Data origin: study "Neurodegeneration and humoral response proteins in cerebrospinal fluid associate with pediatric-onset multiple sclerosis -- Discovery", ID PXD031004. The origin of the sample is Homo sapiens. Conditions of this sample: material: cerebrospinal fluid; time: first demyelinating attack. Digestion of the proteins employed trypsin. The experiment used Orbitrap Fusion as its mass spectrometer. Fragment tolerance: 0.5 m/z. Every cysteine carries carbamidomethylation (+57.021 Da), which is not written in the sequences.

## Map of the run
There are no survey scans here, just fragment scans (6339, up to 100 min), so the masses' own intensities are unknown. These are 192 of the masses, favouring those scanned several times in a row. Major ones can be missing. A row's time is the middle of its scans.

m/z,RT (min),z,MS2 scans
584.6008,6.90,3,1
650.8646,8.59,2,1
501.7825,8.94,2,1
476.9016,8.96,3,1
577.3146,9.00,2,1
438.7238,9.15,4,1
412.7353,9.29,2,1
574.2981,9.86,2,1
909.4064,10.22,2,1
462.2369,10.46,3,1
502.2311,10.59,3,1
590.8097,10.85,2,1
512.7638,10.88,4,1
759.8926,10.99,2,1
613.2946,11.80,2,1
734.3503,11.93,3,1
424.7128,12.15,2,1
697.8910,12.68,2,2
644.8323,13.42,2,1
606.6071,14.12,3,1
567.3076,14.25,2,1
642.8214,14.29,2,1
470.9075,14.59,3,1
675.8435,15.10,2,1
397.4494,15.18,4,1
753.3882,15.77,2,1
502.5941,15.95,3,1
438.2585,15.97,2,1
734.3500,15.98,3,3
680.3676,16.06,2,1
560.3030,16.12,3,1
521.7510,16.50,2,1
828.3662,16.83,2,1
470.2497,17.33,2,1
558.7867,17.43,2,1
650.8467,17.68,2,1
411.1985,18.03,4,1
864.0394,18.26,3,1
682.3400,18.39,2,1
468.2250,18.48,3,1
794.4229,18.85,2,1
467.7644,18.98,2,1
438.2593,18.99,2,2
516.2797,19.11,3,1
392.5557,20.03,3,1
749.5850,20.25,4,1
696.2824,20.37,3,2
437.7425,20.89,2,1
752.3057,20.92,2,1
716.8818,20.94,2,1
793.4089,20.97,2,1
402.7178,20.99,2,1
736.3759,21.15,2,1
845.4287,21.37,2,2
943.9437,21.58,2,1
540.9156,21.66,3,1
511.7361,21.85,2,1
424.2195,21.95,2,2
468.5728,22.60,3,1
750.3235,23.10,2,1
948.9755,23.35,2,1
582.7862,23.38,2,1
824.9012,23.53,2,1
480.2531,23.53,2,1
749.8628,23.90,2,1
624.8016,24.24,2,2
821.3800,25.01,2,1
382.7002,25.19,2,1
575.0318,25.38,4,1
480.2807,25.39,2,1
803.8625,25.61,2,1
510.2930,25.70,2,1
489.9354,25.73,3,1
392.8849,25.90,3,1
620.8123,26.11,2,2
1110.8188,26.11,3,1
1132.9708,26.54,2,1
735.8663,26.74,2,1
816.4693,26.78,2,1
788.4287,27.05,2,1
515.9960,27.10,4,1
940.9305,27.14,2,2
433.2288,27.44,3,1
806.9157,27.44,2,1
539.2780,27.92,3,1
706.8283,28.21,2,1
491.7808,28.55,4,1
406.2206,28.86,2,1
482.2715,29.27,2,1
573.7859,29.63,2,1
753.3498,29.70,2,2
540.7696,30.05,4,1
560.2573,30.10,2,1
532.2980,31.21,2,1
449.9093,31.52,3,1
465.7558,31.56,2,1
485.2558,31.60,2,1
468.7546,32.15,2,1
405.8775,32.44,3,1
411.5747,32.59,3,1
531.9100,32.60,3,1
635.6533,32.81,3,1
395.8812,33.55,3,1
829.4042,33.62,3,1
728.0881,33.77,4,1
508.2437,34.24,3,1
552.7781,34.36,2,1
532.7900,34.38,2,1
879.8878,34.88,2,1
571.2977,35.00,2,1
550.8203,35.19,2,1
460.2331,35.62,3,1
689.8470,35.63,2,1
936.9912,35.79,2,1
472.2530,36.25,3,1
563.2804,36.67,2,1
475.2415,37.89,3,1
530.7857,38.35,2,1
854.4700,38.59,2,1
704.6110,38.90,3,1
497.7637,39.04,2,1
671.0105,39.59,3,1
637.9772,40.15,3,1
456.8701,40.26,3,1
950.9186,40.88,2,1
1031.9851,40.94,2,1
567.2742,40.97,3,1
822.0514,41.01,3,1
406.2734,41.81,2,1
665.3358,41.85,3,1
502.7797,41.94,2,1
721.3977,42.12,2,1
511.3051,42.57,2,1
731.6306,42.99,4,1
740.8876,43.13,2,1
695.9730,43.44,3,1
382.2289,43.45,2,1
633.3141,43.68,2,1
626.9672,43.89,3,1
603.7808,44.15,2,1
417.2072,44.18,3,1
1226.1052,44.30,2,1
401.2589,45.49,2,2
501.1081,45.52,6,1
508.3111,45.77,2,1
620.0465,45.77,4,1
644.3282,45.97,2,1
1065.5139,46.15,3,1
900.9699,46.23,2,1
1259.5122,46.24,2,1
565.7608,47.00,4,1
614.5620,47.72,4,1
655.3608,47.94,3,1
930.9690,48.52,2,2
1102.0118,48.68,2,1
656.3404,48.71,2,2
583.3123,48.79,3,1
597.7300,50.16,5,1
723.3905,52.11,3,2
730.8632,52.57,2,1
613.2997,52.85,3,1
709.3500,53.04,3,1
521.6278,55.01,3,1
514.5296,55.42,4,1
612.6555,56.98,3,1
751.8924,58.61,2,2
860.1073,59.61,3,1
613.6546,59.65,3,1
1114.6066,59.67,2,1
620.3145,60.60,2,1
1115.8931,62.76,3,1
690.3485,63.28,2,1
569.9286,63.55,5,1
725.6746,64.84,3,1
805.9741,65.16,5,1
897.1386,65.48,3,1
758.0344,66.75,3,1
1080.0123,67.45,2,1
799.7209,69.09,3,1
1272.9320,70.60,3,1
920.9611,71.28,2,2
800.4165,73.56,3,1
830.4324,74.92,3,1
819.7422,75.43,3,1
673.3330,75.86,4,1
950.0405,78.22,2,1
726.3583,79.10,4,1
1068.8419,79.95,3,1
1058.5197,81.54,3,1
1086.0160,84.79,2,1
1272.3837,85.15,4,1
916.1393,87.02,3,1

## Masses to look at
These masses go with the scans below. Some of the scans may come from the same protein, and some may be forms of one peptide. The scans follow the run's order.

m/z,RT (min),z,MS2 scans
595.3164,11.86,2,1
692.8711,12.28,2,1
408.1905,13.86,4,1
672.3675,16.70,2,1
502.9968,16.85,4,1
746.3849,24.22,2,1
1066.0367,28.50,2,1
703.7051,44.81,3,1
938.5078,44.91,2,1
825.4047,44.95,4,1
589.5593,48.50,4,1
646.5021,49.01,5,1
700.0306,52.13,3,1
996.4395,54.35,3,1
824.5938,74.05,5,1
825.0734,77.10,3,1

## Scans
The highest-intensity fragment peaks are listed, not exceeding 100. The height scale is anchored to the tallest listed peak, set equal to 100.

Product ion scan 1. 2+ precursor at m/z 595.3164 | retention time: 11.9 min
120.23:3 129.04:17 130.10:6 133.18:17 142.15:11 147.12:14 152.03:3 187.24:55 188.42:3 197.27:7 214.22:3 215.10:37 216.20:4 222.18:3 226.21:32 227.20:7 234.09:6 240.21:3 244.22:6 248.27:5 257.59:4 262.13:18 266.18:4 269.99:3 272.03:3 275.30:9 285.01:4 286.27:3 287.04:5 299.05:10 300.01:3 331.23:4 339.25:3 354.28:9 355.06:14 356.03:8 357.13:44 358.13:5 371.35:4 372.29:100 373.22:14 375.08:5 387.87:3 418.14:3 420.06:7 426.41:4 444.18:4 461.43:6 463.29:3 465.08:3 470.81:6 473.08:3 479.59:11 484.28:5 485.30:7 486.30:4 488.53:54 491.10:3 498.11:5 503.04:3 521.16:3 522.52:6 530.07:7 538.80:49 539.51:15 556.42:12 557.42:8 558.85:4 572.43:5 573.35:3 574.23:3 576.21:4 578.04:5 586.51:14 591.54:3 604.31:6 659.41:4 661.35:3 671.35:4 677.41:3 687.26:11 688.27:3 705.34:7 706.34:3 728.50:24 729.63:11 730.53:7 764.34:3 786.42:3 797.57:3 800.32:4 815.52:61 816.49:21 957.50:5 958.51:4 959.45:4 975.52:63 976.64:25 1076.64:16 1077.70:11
Match: ITCSGDALPKK (almost certain, 99%)
Protein: Immunoglobulin lambda variable 3-10 (IGLV3-10, A0A075B6K4)
Peaks accounted for:
* 129.04 = y1-18
* 147.12 = y1
* 187.24 = a2
* 215.10 = b2
* 275.30 = y2
* 354.28 = y3-18
* 357.13 = b3-18
* 358.13 = b3-18 isotope
* 372.29 = y3
* 373.22 = y3 isotope
* 444.18 = b4-18
* 485.30 = y4
* 488.53 = y9(2+)
* 538.80 = y10(2+)
* 556.42 = y5
* 586.51 = parent-18(2+)
* 671.35 = y6
* 687.26 = b7-18
* 688.27 = b7-18 isotope
* 705.34 = b7
* 706.34 = b7 isotope
* 728.50 = y7
* 729.63 = y7 isotope
* 797.57 = y8-18
* 800.32 = b8-18
* 815.52 = y8
* 816.49 = y8 isotope
* 957.50 = y9-18
* 975.52 = y9
* 976.64 = y9 isotope
* 1076.64 = y10
* 1077.70 = y10 isotope

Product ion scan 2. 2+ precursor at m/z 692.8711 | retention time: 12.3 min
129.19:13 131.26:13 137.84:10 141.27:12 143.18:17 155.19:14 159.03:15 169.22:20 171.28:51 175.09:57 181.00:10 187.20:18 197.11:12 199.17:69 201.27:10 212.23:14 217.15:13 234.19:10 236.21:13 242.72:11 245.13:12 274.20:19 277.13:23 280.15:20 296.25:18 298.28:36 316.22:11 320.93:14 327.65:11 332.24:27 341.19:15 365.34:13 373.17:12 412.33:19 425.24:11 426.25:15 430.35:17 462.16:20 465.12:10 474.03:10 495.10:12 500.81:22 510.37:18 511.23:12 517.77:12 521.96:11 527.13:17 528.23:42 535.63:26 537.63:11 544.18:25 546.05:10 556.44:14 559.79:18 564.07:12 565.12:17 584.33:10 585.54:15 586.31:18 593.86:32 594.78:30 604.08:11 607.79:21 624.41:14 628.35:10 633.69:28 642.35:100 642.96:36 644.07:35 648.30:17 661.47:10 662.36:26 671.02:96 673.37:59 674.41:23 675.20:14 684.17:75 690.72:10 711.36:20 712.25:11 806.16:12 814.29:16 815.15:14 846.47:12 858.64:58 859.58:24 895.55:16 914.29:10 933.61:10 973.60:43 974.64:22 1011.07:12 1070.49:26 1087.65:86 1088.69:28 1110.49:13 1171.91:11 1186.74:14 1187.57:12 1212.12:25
Match: TPVNDGKYHVVR (almost certain, 99%)
Protein: Neurexin-3 (NRXN3, Q9Y4C0)
Peaks accounted for:
* 171.28 = a2
* 175.09 = y1
* 199.17 = b2
* 274.20 = y2
* 280.15 = b3-18
* 298.28 = b3
* 412.33 = b4
* 510.37 = y4
* 584.33 = b6
* 593.86 = y10(2+)
* 642.35 = y11(2+)
* 673.37 = y5
* 674.41 = y5 isotope
* 684.17 = parent-18(2+)
* 858.64 = y7
* 859.58 = y7 isotope
* 973.60 = y8
* 974.64 = y8 isotope
* 1087.65 = y9
* 1088.69 = y9 isotope
* 1186.74 = y10
* 1187.57 = y10 isotope

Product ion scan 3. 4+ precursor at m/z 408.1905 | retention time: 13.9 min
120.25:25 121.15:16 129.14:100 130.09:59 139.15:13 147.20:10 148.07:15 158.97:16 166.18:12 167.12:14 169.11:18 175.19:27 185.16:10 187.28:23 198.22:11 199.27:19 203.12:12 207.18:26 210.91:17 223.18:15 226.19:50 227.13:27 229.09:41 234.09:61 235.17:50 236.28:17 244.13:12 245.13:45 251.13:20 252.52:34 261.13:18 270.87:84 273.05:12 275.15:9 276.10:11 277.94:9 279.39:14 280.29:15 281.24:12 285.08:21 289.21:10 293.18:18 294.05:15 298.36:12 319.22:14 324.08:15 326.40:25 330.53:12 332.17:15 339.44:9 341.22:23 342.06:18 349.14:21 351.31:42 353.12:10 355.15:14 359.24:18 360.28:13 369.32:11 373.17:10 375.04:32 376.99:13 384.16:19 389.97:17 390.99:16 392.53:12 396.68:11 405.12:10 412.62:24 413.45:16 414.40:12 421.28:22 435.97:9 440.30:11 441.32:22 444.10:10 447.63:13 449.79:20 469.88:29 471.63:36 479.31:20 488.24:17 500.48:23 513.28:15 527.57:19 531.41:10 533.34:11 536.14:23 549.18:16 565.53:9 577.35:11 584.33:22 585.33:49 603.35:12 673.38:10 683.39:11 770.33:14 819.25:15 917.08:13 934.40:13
Match: KSVPHFSDEDKDPE (almost certain, 99%)
Protein: Neuroendocrine protein 7B2 (SCG5, P05408)
Peaks accounted for:
* 120.25 = imm. F
* 148.07 = y1
* 245.13 = y2
* 449.79 = b8(2+)
* 488.24 = y4
* 549.18 = b5
* 603.35 = y5
* 934.40 = y8

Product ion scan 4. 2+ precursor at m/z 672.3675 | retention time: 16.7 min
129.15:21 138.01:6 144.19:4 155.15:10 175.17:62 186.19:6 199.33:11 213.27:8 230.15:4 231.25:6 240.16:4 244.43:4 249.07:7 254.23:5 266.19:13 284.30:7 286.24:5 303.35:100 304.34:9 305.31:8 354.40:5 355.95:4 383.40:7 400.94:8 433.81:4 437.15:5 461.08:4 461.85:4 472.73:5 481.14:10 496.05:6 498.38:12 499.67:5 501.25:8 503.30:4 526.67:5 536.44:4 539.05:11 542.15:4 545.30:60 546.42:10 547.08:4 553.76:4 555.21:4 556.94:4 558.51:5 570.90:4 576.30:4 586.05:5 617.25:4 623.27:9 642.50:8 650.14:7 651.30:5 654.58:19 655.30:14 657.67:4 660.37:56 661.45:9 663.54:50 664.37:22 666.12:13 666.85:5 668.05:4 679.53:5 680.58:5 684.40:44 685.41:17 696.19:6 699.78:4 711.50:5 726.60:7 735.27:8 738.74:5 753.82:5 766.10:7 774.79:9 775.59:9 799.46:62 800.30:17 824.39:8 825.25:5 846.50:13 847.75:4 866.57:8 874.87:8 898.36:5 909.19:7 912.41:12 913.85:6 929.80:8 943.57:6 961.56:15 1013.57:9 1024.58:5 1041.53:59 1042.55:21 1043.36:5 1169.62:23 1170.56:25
Match: LLRDADDLQ[Deamidated]KR (almost certain, 99%)
Protein: Apolipoprotein E (APOE, P02649)
Peaks accounted for:
* 175.17 = y1
* 199.33 = a2
* 286.24 = y2-17
* 303.35 = y2
* 383.40 = b3
* 498.38 = b4
* 545.30 = y4
* 546.42 = y4 isotope
* 660.37 = y5
* 661.45 = y5 isotope
* 663.54 = parent-18(2+)
* 684.40 = b6
* 685.41 = b6 isotope
* 775.59 = y6
* 799.46 = b7
* 800.30 = b7 isotope
* 846.50 = y7
* 912.41 = b8
* 943.57 = y8-18
* 961.56 = y8
* 1013.57 = a9
* 1024.58 = b9-17
* 1041.53 = b9
* 1042.55 = b9 isotope
* 1169.62 = b10

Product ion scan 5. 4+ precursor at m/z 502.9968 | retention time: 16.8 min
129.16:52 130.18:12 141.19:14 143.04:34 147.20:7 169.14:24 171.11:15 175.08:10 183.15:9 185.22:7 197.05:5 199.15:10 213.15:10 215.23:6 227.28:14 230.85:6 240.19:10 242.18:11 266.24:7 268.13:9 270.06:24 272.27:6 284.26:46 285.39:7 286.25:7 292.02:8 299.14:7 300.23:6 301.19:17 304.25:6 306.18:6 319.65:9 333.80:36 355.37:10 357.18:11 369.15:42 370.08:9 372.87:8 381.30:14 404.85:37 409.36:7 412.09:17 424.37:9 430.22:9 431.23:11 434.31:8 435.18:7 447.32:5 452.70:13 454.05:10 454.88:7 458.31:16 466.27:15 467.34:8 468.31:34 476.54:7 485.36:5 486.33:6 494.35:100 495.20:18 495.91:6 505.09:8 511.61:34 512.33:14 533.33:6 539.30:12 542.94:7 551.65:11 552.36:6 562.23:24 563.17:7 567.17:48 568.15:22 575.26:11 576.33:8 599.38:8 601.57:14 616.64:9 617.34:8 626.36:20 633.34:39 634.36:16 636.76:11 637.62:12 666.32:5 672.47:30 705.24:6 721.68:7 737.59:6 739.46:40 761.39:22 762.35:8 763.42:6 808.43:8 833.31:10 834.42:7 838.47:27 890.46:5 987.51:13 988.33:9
Match: HYQ[Deamidated]HVAAVDPEKAQQMR (almost certain, 98%)
Protein: Amyloid beta precursor like protein 1 (APLP1, P51693)
Peaks accounted for:
* 175.08 = y1
* 284.26 = b4(2+)
* 301.19 = b2
* 306.18 = y2
* 333.80 = b5(2+)
* 369.15 = b6(2+)
* 381.30 = y6(2+)
* 404.85 = b7(2+)
* 430.22 = b3
* 434.31 = y3
* 494.35 = y8(2+)
* 511.61 = b9(2+)
* 562.23 = y4
* 563.17 = y4 isotope
* 567.17 = b4
* 568.15 = b4 isotope
* 601.57 = y10(2+)
* 633.34 = y5
* 634.36 = y5 isotope
* 636.76 = y11(2+)
* 666.32 = b5
* 672.47 = y12(2+)
* 761.39 = y6
* 762.35 = y6 isotope
* 808.43 = b7
* 890.46 = y7
* 987.51 = y8
* 988.33 = y8 isotope

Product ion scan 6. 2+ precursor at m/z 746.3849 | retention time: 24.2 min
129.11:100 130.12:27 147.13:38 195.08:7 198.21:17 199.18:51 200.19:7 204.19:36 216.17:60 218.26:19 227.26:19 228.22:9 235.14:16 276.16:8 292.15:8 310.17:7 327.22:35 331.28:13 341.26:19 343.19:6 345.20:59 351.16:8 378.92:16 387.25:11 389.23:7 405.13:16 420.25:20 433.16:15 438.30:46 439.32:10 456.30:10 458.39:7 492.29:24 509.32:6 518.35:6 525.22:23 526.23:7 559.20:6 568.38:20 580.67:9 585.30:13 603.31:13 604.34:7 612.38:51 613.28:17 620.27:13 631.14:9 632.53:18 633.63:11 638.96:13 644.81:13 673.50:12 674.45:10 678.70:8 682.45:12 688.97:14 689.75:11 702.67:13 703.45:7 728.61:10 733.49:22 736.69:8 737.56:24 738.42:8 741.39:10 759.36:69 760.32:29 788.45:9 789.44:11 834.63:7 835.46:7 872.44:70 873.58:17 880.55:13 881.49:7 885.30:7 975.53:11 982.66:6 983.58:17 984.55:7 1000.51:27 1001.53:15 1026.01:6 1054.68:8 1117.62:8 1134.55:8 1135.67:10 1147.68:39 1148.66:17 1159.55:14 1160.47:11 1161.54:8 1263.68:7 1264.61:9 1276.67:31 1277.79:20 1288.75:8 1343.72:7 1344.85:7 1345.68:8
Match: SKEFQLFSSPHGK (almost certain, 99%)
Protein: Serotransferrin (TF, P02787)
Peaks accounted for:
* 129.11 = y1-18
* 147.13 = y1
* 198.21 = b2-18
* 199.18 = b2-17
* 204.19 = y2
* 216.17 = b2
* 327.22 = b3-18
* 341.26 = y3
* 345.20 = b3
* 420.25 = y4-18
* 438.30 = y4
* 439.32 = y4 isotope
* 492.29 = b4
* 525.22 = y5
* 526.23 = y5 isotope
* 603.31 = b5-17
* 612.38 = y6
* 613.28 = y6 isotope
* 620.27 = b5
* 638.96 = y11(2+)
* 673.50 = b12(2+)
* 733.49 = b6
* 737.56 = parent-18(2+)
* 741.39 = y7-18
* 759.36 = y7
* 760.32 = y7 isotope
* 872.44 = y8
* 873.58 = y8 isotope
* 880.55 = b7
* 881.49 = b7 isotope
* 982.66 = y9-18
* 983.58 = y9-17
* 984.55 = y9-17 isotope
* 1000.51 = y9
* 1001.53 = y9 isotope
* 1054.68 = b9
* 1134.55 = b10-17
* 1147.68 = y10
* 1148.66 = y10 isotope
* 1276.67 = y11
* 1277.79 = y11 isotope
* 1288.75 = b11
* 1345.68 = b12

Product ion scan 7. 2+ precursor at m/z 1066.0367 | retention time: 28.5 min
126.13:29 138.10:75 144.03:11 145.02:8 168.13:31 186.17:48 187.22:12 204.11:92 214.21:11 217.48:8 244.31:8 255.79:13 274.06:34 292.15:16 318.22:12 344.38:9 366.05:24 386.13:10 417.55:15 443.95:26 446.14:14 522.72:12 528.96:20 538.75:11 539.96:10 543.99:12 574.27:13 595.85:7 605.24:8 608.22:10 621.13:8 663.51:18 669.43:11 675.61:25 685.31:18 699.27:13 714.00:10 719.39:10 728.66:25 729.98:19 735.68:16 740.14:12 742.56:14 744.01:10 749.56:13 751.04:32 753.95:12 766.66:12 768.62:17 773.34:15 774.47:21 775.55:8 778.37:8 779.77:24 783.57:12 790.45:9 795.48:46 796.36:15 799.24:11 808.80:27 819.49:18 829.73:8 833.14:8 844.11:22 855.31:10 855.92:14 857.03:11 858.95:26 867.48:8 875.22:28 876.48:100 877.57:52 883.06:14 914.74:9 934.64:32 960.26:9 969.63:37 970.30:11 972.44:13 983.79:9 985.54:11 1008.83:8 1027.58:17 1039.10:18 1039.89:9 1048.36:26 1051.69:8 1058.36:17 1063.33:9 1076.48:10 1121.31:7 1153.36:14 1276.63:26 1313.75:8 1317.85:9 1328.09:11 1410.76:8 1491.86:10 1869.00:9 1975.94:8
Match: SSPLDNKLNVEDVDSTKNR (highly likely, 90%)
Protein: Secretogranin-3 (SCG3, Q8WXD2)
Peaks accounted for:
* 244.31 = a3
* 417.55 = y3
* 605.24 = y5
* 742.56 = b7
* 819.49 = y7
* 855.31 = b8
* 934.64 = y8
* 969.63 = b9
* 1051.69 = b10-17
* 1276.63 = y11

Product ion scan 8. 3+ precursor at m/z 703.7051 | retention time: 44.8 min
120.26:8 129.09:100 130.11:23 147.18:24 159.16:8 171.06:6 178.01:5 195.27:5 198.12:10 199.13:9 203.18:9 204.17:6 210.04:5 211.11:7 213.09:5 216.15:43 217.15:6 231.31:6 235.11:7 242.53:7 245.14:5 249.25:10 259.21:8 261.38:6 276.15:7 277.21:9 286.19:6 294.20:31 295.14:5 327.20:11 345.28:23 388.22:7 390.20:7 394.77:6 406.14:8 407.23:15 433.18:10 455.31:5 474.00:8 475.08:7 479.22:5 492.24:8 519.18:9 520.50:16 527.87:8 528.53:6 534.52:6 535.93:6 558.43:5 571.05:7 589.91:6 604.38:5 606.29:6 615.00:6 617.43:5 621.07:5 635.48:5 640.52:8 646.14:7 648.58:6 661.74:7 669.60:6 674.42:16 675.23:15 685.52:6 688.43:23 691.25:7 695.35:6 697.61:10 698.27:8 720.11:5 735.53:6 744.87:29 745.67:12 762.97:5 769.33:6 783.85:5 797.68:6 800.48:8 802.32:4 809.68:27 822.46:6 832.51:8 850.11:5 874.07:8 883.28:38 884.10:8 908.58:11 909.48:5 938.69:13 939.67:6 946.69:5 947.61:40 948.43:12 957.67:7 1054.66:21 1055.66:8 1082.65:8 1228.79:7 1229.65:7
Compared with scan 6, this peptide measures about 617.34 Da heavier. The peaks in common include that scan's b2, b3, b4 and y1. Shifted by that mass, divided by the ion's charge: that scan's y11(2+) to 947.61 (y16(2+) here).
Match: SKEFQ[Deamidated]LFSSPHGKDLLFK (almost certain, 99%)
Protein: Serotransferrin (TF, P02787)
Peaks accounted for:
* 120.26 = imm. F
* 129.09 = y1-18
* 147.18 = y1
* 198.12 = b2-18
* 216.15 = b2
* 277.21 = y2-17
* 294.20 = y2
* 327.20 = b3-18
* 345.28 = b3
* 407.23 = y3
* 492.24 = b4
* 520.50 = y4
* 527.87 = y9(2+)
* 615.00 = y11(2+)
* 617.43 = y5-18
* 635.48 = y5
* 688.43 = y12(2+)
* 744.87 = y13(2+)
* 800.48 = y14-18(2+)
* 809.68 = y14(2+)
* 883.28 = y15(2+)
* 908.58 = b16(2+)
* 938.69 = y16-18(2+)
* 947.61 = y16(2+)
* 957.67 = y8
* 1054.66 = y9
* 1055.66 = y9 isotope
* 1228.79 = y11
* 1229.65 = y11 isotope

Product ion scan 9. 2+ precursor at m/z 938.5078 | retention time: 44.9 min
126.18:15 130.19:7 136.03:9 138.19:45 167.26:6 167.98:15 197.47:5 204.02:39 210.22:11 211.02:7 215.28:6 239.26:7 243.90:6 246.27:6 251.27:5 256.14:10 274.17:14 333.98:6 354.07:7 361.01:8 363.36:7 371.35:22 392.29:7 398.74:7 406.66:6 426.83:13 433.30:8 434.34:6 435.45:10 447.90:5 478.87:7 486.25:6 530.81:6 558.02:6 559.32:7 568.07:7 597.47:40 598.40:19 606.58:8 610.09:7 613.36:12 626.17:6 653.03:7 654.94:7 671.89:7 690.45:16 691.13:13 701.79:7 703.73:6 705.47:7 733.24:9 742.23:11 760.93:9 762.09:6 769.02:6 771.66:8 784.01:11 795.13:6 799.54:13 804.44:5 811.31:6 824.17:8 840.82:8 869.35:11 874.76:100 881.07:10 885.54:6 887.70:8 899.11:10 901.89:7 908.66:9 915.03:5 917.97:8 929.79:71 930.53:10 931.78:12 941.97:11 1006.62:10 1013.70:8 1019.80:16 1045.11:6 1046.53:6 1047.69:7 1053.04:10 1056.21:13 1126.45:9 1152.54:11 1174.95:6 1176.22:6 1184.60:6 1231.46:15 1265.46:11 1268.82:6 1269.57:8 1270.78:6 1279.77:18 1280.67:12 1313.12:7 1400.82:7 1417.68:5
Match: VRDIEHLTSLDFFRK (highly likely, 90%)
Protein: Autotaxin (ENPP2, Q13822)
Peaks accounted for:
* 130.19 = y1-17
* 239.26 = b2-17
* 256.14 = b2
* 371.35 = b3
* 433.30 = y3-17
* 597.47 = y4
* 598.40 = y4 isotope
* 613.36 = b5
* 929.79 = parent-18(2+)
* 1013.70 = y8
* 1279.77 = b11
* 1280.67 = b11 isotope

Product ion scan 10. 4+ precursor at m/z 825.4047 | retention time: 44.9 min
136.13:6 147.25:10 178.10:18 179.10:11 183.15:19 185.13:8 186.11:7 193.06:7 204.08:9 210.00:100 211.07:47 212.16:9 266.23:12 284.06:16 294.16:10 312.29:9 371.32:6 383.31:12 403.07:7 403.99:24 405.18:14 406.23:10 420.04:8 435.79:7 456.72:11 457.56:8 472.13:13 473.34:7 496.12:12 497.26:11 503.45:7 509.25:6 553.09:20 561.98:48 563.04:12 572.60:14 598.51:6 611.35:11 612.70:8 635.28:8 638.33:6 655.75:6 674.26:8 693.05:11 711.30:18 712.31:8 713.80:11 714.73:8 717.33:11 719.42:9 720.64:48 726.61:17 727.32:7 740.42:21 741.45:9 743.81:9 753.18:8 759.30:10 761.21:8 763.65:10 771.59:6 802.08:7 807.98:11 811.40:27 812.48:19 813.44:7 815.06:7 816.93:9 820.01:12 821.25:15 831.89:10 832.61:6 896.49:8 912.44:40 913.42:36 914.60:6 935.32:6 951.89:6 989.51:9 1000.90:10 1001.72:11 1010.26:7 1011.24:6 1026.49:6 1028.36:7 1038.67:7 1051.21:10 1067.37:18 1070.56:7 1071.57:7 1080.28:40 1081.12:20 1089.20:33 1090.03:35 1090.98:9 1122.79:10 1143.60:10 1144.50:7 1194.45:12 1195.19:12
Match: SGLDHKFQDDPDGLHQLDGTPLTAEDIVHK (almost certain, 99%)
Protein: Secretogranin-3 (SCG3, Q8WXD2)
Peaks accounted for:
* 284.06 = y2
* 383.31 = y3
* 456.72 = y8(2+)
* 561.98 = y10(2+)
* 611.35 = y5
* 638.33 = b6
* 740.42 = y6
* 741.45 = y6 isotope
* 811.40 = y7
* 831.89 = b15(2+)
* 912.44 = y8
* 1000.90 = b18-18(2+)
* 1028.36 = b9
* 1038.67 = b19(2+)
* 1089.20 = b20(2+)
* 1143.60 = b10
* 1144.50 = b10 isotope

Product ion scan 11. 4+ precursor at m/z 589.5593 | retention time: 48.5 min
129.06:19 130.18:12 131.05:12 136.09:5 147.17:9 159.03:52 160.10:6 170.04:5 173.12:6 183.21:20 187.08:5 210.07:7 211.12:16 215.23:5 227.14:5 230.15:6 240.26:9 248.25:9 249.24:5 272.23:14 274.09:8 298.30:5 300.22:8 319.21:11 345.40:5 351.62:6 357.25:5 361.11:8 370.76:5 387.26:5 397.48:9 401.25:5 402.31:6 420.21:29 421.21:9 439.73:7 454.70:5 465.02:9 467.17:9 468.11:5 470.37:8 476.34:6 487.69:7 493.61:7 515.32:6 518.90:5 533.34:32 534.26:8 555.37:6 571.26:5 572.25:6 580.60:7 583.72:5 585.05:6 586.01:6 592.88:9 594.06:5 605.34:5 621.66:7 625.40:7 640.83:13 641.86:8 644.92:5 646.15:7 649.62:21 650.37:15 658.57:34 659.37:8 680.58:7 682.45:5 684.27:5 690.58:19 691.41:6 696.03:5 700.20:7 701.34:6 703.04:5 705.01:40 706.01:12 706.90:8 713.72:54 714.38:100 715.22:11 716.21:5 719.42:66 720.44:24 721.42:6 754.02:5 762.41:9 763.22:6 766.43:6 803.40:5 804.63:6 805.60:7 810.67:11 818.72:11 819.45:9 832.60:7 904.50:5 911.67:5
Match: EKFNHRWWGGQPLWITATK (almost certain, 99%)
Protein: Autotaxin (ENPP2, Q13822)
Peaks accounted for:
* 129.06 = y1-18
* 147.17 = y1
* 159.03 = imm. W
* 240.26 = b2-18
* 248.25 = y2
* 319.21 = y3
* 420.21 = y4
* 421.21 = y4 isotope
* 533.34 = y5
* 534.26 = y5 isotope
* 592.88 = b8(2+)
* 640.83 = b10-18(2+)
* 649.62 = b10(2+)
* 705.01 = b11-18(2+)
* 713.72 = b11(2+)
* 719.42 = y6
* 720.44 = y6 isotope
* 762.41 = b12(2+)
* 832.60 = y7

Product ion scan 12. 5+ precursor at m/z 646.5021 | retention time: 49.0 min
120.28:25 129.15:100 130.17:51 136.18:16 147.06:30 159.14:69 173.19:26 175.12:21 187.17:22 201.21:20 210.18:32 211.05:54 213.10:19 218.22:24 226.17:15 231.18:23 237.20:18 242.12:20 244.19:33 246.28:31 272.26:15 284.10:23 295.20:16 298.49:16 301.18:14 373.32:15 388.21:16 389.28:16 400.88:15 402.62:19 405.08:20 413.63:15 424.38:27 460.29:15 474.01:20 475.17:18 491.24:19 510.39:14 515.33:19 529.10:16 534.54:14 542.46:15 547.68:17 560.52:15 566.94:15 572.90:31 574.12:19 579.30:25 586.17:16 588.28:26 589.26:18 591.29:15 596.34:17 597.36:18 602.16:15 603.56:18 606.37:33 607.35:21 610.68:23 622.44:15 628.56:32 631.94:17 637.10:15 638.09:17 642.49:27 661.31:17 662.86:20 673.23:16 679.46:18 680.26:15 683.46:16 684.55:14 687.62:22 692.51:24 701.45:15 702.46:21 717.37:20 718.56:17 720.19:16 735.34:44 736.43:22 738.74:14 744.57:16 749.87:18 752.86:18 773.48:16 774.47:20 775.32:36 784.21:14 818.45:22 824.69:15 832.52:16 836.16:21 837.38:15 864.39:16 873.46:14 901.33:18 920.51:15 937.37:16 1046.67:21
Match: LKCDEWSVNSVGKIECVSAETTEDCIAK (almost certain, 99%)
Protein: Serotransferrin (TF, P02787)
Peaks accounted for:
* 129.15 = y1-18
* 147.06 = y1
* 159.14 = imm. W
* 218.22 = y2
* 242.12 = b2
* 246.28 = y4(2+)
* 491.24 = y4
* 566.94 = b9(2+)
* 606.37 = y5
* 735.34 = y6
* 736.43 = y6 isotope
* 873.46 = b15(2+)
* 937.37 = y8
* 1046.67 = b18(2+)

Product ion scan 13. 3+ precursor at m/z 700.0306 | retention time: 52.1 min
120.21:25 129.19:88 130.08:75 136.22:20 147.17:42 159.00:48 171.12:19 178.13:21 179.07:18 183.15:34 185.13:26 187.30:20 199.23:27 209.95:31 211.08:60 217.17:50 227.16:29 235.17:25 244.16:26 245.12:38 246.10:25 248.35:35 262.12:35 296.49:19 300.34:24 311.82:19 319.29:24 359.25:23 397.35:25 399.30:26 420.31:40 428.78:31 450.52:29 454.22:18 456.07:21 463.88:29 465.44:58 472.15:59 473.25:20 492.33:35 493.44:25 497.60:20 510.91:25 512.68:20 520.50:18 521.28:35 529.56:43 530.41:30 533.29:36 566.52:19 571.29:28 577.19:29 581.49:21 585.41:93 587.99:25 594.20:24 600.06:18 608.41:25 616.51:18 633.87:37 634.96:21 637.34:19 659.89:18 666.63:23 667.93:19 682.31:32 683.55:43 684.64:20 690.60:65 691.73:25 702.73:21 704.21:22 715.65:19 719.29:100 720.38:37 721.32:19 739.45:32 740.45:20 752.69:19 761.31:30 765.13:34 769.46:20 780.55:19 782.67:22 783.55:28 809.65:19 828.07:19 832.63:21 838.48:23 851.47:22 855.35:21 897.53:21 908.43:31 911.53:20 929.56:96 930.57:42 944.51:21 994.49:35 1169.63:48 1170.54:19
Against scan 11, this peptide measures about 257.14 Da lighter. Recurring here: that scan's y1, y2, y3, y4, y5, y6 and y7. Shifted by that mass, divided by the ion's charge: that scan's b10(2+) to 521.28 (b8(2+) here), b11(2+) to 585.41 (b9(2+) here), b12(2+) to 633.87 (b10(2+) here).
Match: FNHRWWGGQPLWITATK (almost certain, 99%)
Protein: Autotaxin (ENPP2, Q13822)
Peaks accounted for:
* 129.19 = y1-18
* 147.17 = y1
* 159.00 = imm. W
* 244.16 = b2-18
* 245.12 = b2-17
* 248.35 = y2
* 262.12 = b2
* 319.29 = y3
* 399.30 = b3
* 420.31 = y4
* 465.44 = y8(2+)
* 521.28 = b8(2+)
* 529.56 = y9(2+)
* 533.29 = y5
* 585.41 = b9(2+)
* 633.87 = b10(2+)
* 690.60 = b11(2+)
* 719.29 = y6
* 720.38 = y6 isotope
* 783.55 = b12(2+)
* 832.63 = y7
* 929.56 = y8
* 930.57 = y8 isotope
* 1169.63 = b9
* 1170.54 = b9 isotope

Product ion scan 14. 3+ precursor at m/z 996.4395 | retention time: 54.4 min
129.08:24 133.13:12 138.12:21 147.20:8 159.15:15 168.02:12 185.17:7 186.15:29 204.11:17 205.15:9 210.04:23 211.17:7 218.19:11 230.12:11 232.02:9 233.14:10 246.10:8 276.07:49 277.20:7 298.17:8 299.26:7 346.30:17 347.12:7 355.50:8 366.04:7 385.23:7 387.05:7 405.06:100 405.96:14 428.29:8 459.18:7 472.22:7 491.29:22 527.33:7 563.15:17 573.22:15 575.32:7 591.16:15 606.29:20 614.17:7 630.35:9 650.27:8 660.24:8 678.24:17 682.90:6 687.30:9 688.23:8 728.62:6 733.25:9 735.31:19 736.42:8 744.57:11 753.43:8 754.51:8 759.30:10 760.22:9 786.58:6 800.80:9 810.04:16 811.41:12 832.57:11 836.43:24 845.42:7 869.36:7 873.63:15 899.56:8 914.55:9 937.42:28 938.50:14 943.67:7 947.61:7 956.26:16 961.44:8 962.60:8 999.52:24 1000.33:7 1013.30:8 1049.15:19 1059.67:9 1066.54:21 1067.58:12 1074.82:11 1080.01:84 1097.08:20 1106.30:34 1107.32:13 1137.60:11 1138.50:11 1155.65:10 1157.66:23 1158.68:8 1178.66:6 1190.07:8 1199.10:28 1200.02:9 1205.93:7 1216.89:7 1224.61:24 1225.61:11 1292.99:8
Relative to scan 12, the neutral mass is about 241.18 Da lighter. Shared peaks include scan 12's y1, y2, y4, y4(2+), y5, y6 and y8.
Match: CDEWSVNSVGKIECVSAETTEDCIAK (almost certain, 99%)
Protein: Serotransferrin (TF, P02787)
Peaks accounted for:
* 129.08 = y1-18
* 133.13 = a1
* 147.20 = y1
* 159.15 = imm. W
* 218.19 = y2
* 246.10 = y4(2+)
* 276.07 = b2
* 387.05 = b3-18
* 405.06 = b3
* 405.96 = b3 isotope
* 491.29 = y4
* 573.22 = b4-18
* 591.16 = b4
* 606.29 = y5
* 650.27 = a5
* 660.24 = b5-18
* 678.24 = b5
* 735.31 = y6
* 736.42 = y6 isotope
* 759.30 = b6-18
* 836.43 = y7
* 937.42 = y8
* 938.50 = y8 isotope
* 956.26 = y17(2+)
* 1049.15 = y19(2+)
* 1066.54 = y9
* 1067.58 = y9 isotope
* 1106.30 = y20(2+)
* 1137.60 = y10
* 1155.65 = y21(2+)
* 1199.10 = y22(2+)
* 1224.61 = y11
* 1225.61 = y11 isotope

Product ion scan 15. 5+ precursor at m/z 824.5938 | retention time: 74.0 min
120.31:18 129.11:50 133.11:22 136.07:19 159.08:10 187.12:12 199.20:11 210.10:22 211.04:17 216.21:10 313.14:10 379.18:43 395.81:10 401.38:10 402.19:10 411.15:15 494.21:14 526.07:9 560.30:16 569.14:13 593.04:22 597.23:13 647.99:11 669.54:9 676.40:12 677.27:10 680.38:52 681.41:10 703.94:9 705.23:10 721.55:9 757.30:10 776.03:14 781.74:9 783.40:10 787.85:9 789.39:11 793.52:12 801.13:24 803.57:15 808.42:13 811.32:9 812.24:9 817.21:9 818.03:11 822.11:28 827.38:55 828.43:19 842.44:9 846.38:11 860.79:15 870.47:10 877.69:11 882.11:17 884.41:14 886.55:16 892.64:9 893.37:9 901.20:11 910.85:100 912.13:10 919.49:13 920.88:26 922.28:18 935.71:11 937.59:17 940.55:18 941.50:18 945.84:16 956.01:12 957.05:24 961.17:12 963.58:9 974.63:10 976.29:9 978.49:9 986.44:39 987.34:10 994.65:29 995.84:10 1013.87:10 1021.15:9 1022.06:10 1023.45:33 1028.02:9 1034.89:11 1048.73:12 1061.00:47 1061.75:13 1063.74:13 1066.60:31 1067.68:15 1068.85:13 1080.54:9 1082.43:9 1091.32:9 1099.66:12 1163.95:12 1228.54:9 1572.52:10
Match: GESHWVDDDCEEIKAAECPAGFVRPPLIIFSVDGFR (almost certain, 99%)
Protein: Autotaxin (ENPP2, Q13822)
Peaks accounted for:
* 159.08 = imm. W
* 187.12 = b2
* 379.18 = y3
* 411.15 = b4
* 494.21 = y4
* 597.23 = b5
* 680.38 = y6
* 681.41 = y6 isotope
* 811.32 = b7
* 827.38 = y7
* 828.43 = y7 isotope
* 886.55 = b15(2+)
* 910.85 = y16(2+)
* 940.55 = y8
* 986.44 = b17(2+)
* 994.65 = y18(2+)
* 1066.60 = b18(2+)
* 1572.52 = b13

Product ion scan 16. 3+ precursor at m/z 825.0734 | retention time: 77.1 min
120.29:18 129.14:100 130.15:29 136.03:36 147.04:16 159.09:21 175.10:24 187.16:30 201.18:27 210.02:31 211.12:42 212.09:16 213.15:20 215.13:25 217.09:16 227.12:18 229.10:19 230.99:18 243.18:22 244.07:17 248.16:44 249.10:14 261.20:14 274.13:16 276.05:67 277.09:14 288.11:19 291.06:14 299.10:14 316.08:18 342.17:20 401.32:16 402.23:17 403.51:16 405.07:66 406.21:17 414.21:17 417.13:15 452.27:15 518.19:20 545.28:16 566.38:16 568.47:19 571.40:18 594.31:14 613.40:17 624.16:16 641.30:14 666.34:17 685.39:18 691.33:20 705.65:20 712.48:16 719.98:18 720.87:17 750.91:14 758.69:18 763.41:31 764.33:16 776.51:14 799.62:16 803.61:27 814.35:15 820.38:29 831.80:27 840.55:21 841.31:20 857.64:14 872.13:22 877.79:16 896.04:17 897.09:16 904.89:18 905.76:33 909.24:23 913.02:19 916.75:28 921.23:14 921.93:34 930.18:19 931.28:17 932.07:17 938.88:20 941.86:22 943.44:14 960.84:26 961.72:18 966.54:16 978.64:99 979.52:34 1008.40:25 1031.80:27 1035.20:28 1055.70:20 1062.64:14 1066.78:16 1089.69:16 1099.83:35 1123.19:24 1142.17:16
Match: QEVM[Oxidation]SSFLPEGGCYELLTVIGK (about even, 45%)
Protein: STE20-related kinase adapter protein alpha (STRADA, Q7RTN6), if the peptide is right
Peaks accounted for:
* 129.14 = y1-18
* 136.03 = imm. Y
* 147.04 = y1
* 719.98 = y13(2+) or b13(2+)

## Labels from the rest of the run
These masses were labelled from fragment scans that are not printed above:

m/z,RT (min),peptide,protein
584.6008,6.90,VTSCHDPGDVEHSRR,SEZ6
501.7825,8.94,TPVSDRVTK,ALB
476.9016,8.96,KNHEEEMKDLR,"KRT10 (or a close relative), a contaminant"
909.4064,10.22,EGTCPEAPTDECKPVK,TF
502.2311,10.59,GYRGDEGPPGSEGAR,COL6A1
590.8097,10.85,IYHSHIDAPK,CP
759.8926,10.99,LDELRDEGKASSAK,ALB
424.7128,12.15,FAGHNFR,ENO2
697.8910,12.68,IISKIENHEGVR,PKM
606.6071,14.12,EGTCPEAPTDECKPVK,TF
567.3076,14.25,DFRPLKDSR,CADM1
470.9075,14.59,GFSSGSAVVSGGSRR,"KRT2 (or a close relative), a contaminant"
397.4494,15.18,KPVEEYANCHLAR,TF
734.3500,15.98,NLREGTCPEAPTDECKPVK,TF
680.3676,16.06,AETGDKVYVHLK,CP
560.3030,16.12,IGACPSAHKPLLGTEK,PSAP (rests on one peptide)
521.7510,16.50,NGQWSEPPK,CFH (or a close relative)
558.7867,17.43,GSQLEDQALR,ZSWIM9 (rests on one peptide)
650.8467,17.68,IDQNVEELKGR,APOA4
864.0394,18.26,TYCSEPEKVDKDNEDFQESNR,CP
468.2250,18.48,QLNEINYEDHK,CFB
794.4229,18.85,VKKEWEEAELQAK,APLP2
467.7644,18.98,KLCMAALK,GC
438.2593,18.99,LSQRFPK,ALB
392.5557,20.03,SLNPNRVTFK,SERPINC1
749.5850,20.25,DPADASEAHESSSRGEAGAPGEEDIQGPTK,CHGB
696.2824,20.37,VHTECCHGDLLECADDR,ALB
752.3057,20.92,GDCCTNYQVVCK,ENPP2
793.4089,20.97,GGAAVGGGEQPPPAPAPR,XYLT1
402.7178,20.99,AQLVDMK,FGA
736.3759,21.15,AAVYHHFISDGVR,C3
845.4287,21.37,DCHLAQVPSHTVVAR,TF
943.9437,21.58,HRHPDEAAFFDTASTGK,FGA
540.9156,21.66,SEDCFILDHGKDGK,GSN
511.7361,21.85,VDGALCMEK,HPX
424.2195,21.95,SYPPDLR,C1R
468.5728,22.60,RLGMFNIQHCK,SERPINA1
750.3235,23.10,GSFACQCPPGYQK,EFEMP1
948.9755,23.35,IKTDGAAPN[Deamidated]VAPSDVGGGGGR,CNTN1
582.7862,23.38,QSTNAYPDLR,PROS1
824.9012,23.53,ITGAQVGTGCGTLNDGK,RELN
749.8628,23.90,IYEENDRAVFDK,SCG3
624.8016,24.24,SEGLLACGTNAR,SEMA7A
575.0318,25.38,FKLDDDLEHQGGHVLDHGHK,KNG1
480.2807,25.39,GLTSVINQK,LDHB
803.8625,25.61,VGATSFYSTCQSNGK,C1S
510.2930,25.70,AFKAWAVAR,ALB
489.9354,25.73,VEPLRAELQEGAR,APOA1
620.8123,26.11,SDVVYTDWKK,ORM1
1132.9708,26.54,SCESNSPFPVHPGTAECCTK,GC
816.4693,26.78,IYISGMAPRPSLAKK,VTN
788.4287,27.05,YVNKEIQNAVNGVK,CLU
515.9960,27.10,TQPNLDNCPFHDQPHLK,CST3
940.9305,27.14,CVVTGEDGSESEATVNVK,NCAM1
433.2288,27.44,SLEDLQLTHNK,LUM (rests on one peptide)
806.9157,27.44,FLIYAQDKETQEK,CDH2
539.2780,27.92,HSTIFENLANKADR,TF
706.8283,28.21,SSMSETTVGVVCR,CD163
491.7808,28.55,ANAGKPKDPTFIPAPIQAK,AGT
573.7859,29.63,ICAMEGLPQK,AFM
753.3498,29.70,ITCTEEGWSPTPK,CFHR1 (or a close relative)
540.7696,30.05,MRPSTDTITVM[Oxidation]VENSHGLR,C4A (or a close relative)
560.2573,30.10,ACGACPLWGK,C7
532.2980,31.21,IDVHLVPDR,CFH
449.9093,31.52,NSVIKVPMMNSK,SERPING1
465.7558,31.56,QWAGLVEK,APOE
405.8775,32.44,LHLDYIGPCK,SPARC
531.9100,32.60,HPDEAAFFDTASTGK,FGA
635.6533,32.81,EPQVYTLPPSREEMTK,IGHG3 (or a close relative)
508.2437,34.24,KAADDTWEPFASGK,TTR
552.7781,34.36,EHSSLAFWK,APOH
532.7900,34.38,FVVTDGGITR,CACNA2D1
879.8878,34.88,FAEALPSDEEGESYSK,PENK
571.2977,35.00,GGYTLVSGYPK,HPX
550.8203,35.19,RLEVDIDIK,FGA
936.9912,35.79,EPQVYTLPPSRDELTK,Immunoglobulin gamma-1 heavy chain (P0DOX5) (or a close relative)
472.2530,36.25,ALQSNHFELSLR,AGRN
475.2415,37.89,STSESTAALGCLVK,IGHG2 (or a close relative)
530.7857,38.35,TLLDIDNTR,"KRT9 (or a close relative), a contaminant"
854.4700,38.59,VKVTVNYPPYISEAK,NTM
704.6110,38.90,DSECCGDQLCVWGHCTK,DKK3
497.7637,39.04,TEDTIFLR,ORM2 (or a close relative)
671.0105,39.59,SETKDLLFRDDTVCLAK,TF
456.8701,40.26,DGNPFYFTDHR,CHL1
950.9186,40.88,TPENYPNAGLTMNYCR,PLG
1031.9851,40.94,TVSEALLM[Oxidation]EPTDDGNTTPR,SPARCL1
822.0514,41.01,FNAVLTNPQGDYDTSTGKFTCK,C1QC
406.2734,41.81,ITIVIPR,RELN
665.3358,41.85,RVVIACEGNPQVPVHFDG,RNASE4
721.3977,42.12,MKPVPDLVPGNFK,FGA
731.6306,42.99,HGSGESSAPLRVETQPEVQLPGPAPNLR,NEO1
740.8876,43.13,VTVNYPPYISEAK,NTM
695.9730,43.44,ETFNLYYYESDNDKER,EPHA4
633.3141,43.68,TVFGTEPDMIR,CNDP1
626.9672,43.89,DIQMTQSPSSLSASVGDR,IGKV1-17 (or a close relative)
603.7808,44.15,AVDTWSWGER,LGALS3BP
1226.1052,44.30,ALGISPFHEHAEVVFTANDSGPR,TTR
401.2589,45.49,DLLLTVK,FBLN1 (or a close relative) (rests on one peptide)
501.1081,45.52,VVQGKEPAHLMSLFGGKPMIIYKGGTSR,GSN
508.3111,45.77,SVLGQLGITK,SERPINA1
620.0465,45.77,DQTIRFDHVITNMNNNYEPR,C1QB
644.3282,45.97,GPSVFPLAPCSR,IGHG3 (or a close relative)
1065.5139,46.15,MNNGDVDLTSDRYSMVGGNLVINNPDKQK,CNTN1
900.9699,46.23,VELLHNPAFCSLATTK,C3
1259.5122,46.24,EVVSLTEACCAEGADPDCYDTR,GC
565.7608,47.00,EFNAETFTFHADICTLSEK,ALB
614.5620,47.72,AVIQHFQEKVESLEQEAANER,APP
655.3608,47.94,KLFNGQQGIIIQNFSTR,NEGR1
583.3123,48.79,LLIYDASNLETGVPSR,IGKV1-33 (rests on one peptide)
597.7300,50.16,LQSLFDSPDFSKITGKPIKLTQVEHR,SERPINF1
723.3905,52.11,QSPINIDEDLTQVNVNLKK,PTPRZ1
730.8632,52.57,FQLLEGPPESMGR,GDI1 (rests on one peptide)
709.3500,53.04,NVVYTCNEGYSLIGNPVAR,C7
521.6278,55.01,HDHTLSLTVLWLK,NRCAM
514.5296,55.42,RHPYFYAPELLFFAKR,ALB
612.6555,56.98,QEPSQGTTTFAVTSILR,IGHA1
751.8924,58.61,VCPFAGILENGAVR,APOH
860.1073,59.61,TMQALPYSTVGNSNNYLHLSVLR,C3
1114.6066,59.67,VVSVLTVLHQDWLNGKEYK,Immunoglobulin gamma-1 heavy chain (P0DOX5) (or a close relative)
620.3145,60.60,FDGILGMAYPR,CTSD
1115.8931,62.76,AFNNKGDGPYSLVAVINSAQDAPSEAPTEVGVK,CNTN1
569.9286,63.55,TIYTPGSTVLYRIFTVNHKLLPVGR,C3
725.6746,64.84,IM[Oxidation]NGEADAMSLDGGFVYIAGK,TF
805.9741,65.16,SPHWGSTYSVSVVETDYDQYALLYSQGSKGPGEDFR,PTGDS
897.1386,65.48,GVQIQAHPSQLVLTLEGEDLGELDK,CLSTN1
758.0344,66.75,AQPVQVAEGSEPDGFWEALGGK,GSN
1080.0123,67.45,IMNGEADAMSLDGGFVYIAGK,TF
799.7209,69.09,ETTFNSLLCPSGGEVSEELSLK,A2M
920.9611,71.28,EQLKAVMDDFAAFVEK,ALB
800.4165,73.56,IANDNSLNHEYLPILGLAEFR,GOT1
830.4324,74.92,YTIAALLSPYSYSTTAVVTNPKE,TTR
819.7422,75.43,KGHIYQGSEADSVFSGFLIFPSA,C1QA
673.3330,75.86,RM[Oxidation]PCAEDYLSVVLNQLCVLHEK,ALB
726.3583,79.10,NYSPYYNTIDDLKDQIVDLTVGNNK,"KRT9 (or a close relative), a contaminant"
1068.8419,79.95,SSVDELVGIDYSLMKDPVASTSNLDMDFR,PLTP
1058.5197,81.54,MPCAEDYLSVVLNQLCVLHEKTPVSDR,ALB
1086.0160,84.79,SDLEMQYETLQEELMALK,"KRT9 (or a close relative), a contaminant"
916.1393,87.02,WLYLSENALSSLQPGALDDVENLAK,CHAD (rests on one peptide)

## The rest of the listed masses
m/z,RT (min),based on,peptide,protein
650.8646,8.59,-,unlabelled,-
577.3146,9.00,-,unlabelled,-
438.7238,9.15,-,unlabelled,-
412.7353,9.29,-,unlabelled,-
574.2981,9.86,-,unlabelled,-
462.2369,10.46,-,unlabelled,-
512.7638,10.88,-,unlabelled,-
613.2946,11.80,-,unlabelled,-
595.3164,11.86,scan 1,ITCSGDALPKK,IGLV3-10
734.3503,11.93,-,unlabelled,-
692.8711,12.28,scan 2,TPVNDGKYHVVR,NRXN3
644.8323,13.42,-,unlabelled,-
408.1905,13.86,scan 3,KSVPHFSDEDKDPE,SCG5
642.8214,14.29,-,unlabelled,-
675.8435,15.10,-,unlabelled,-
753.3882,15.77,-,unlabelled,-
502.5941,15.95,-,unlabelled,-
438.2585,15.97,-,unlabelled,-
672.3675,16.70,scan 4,LLRDADDLQ[Deamidated]KR,APOE
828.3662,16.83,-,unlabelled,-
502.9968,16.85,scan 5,HYQ[Deamidated]HVAAVDPEKAQQMR,APLP1
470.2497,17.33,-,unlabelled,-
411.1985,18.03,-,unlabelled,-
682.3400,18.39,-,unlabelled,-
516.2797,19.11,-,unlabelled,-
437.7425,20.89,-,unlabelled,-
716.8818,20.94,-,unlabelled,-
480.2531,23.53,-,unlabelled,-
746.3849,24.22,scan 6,SKEFQLFSSPHGK,TF
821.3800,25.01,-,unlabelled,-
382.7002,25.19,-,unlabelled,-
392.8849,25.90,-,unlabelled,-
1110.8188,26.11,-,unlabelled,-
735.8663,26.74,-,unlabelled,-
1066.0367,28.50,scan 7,SSPLDNKLNVEDVDSTKNR,SCG3
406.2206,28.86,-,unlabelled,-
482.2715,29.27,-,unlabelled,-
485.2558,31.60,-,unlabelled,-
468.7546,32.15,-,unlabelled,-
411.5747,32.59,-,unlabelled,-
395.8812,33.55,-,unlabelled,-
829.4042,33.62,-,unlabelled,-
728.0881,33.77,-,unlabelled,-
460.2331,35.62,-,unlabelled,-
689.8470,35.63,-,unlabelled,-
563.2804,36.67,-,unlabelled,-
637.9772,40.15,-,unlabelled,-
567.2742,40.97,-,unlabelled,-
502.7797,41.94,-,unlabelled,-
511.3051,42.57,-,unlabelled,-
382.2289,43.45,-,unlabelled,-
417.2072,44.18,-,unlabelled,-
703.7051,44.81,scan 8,SKEFQ[Deamidated]LFSSPHGKDLLFK,TF
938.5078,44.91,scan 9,VRDIEHLTSLDFFRK,ENPP2
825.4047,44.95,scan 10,SGLDHKFQDDPDGLHQLDGTPLTAEDIVHK,SCG3
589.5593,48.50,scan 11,EKFNHRWWGGQPLWITATK,ENPP2
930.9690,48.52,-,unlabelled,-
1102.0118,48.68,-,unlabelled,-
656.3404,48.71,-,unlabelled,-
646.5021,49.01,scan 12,LKCDEWSVNSVGKIECVSAETTEDCIAK,TF
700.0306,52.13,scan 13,FNHRWWGGQPLWITATK,ENPP2
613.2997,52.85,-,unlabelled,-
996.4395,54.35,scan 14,CDEWSVNSVGKIECVSAETTEDCIAK,TF
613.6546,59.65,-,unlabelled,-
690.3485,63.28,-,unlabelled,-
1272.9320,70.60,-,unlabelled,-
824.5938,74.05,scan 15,GESHWVDDDCEEIKAAECPAGFVRPPLIIFSVDGFR,ENPP2
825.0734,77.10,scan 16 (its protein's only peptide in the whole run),QEVM[Oxidation]SSFLPEGGCYELLTVIGK (only a guess),"STRADA, if the peptide is right (rests on one peptide)"
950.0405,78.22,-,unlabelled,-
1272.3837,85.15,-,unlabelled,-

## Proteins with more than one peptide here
- Scans 6, 8, 12 and 14: 4 peptides of Serotransferrin (TF, P02787). These scans cover residues 298-315 and 372-399 of its 698 residues.
- Scans 7 and 10: 2 peptides of Secretogranin-3 (SCG3, Q8WXD2). These scans cover residues 96-114 and 125-154 of its 468 residues.
- Scans 9, 11, 13 and 15: 4 peptides of Autotaxin (ENPP2, Q13822). These scans cover residues 140-175, 248-266 and 827-841 of its 863 residues.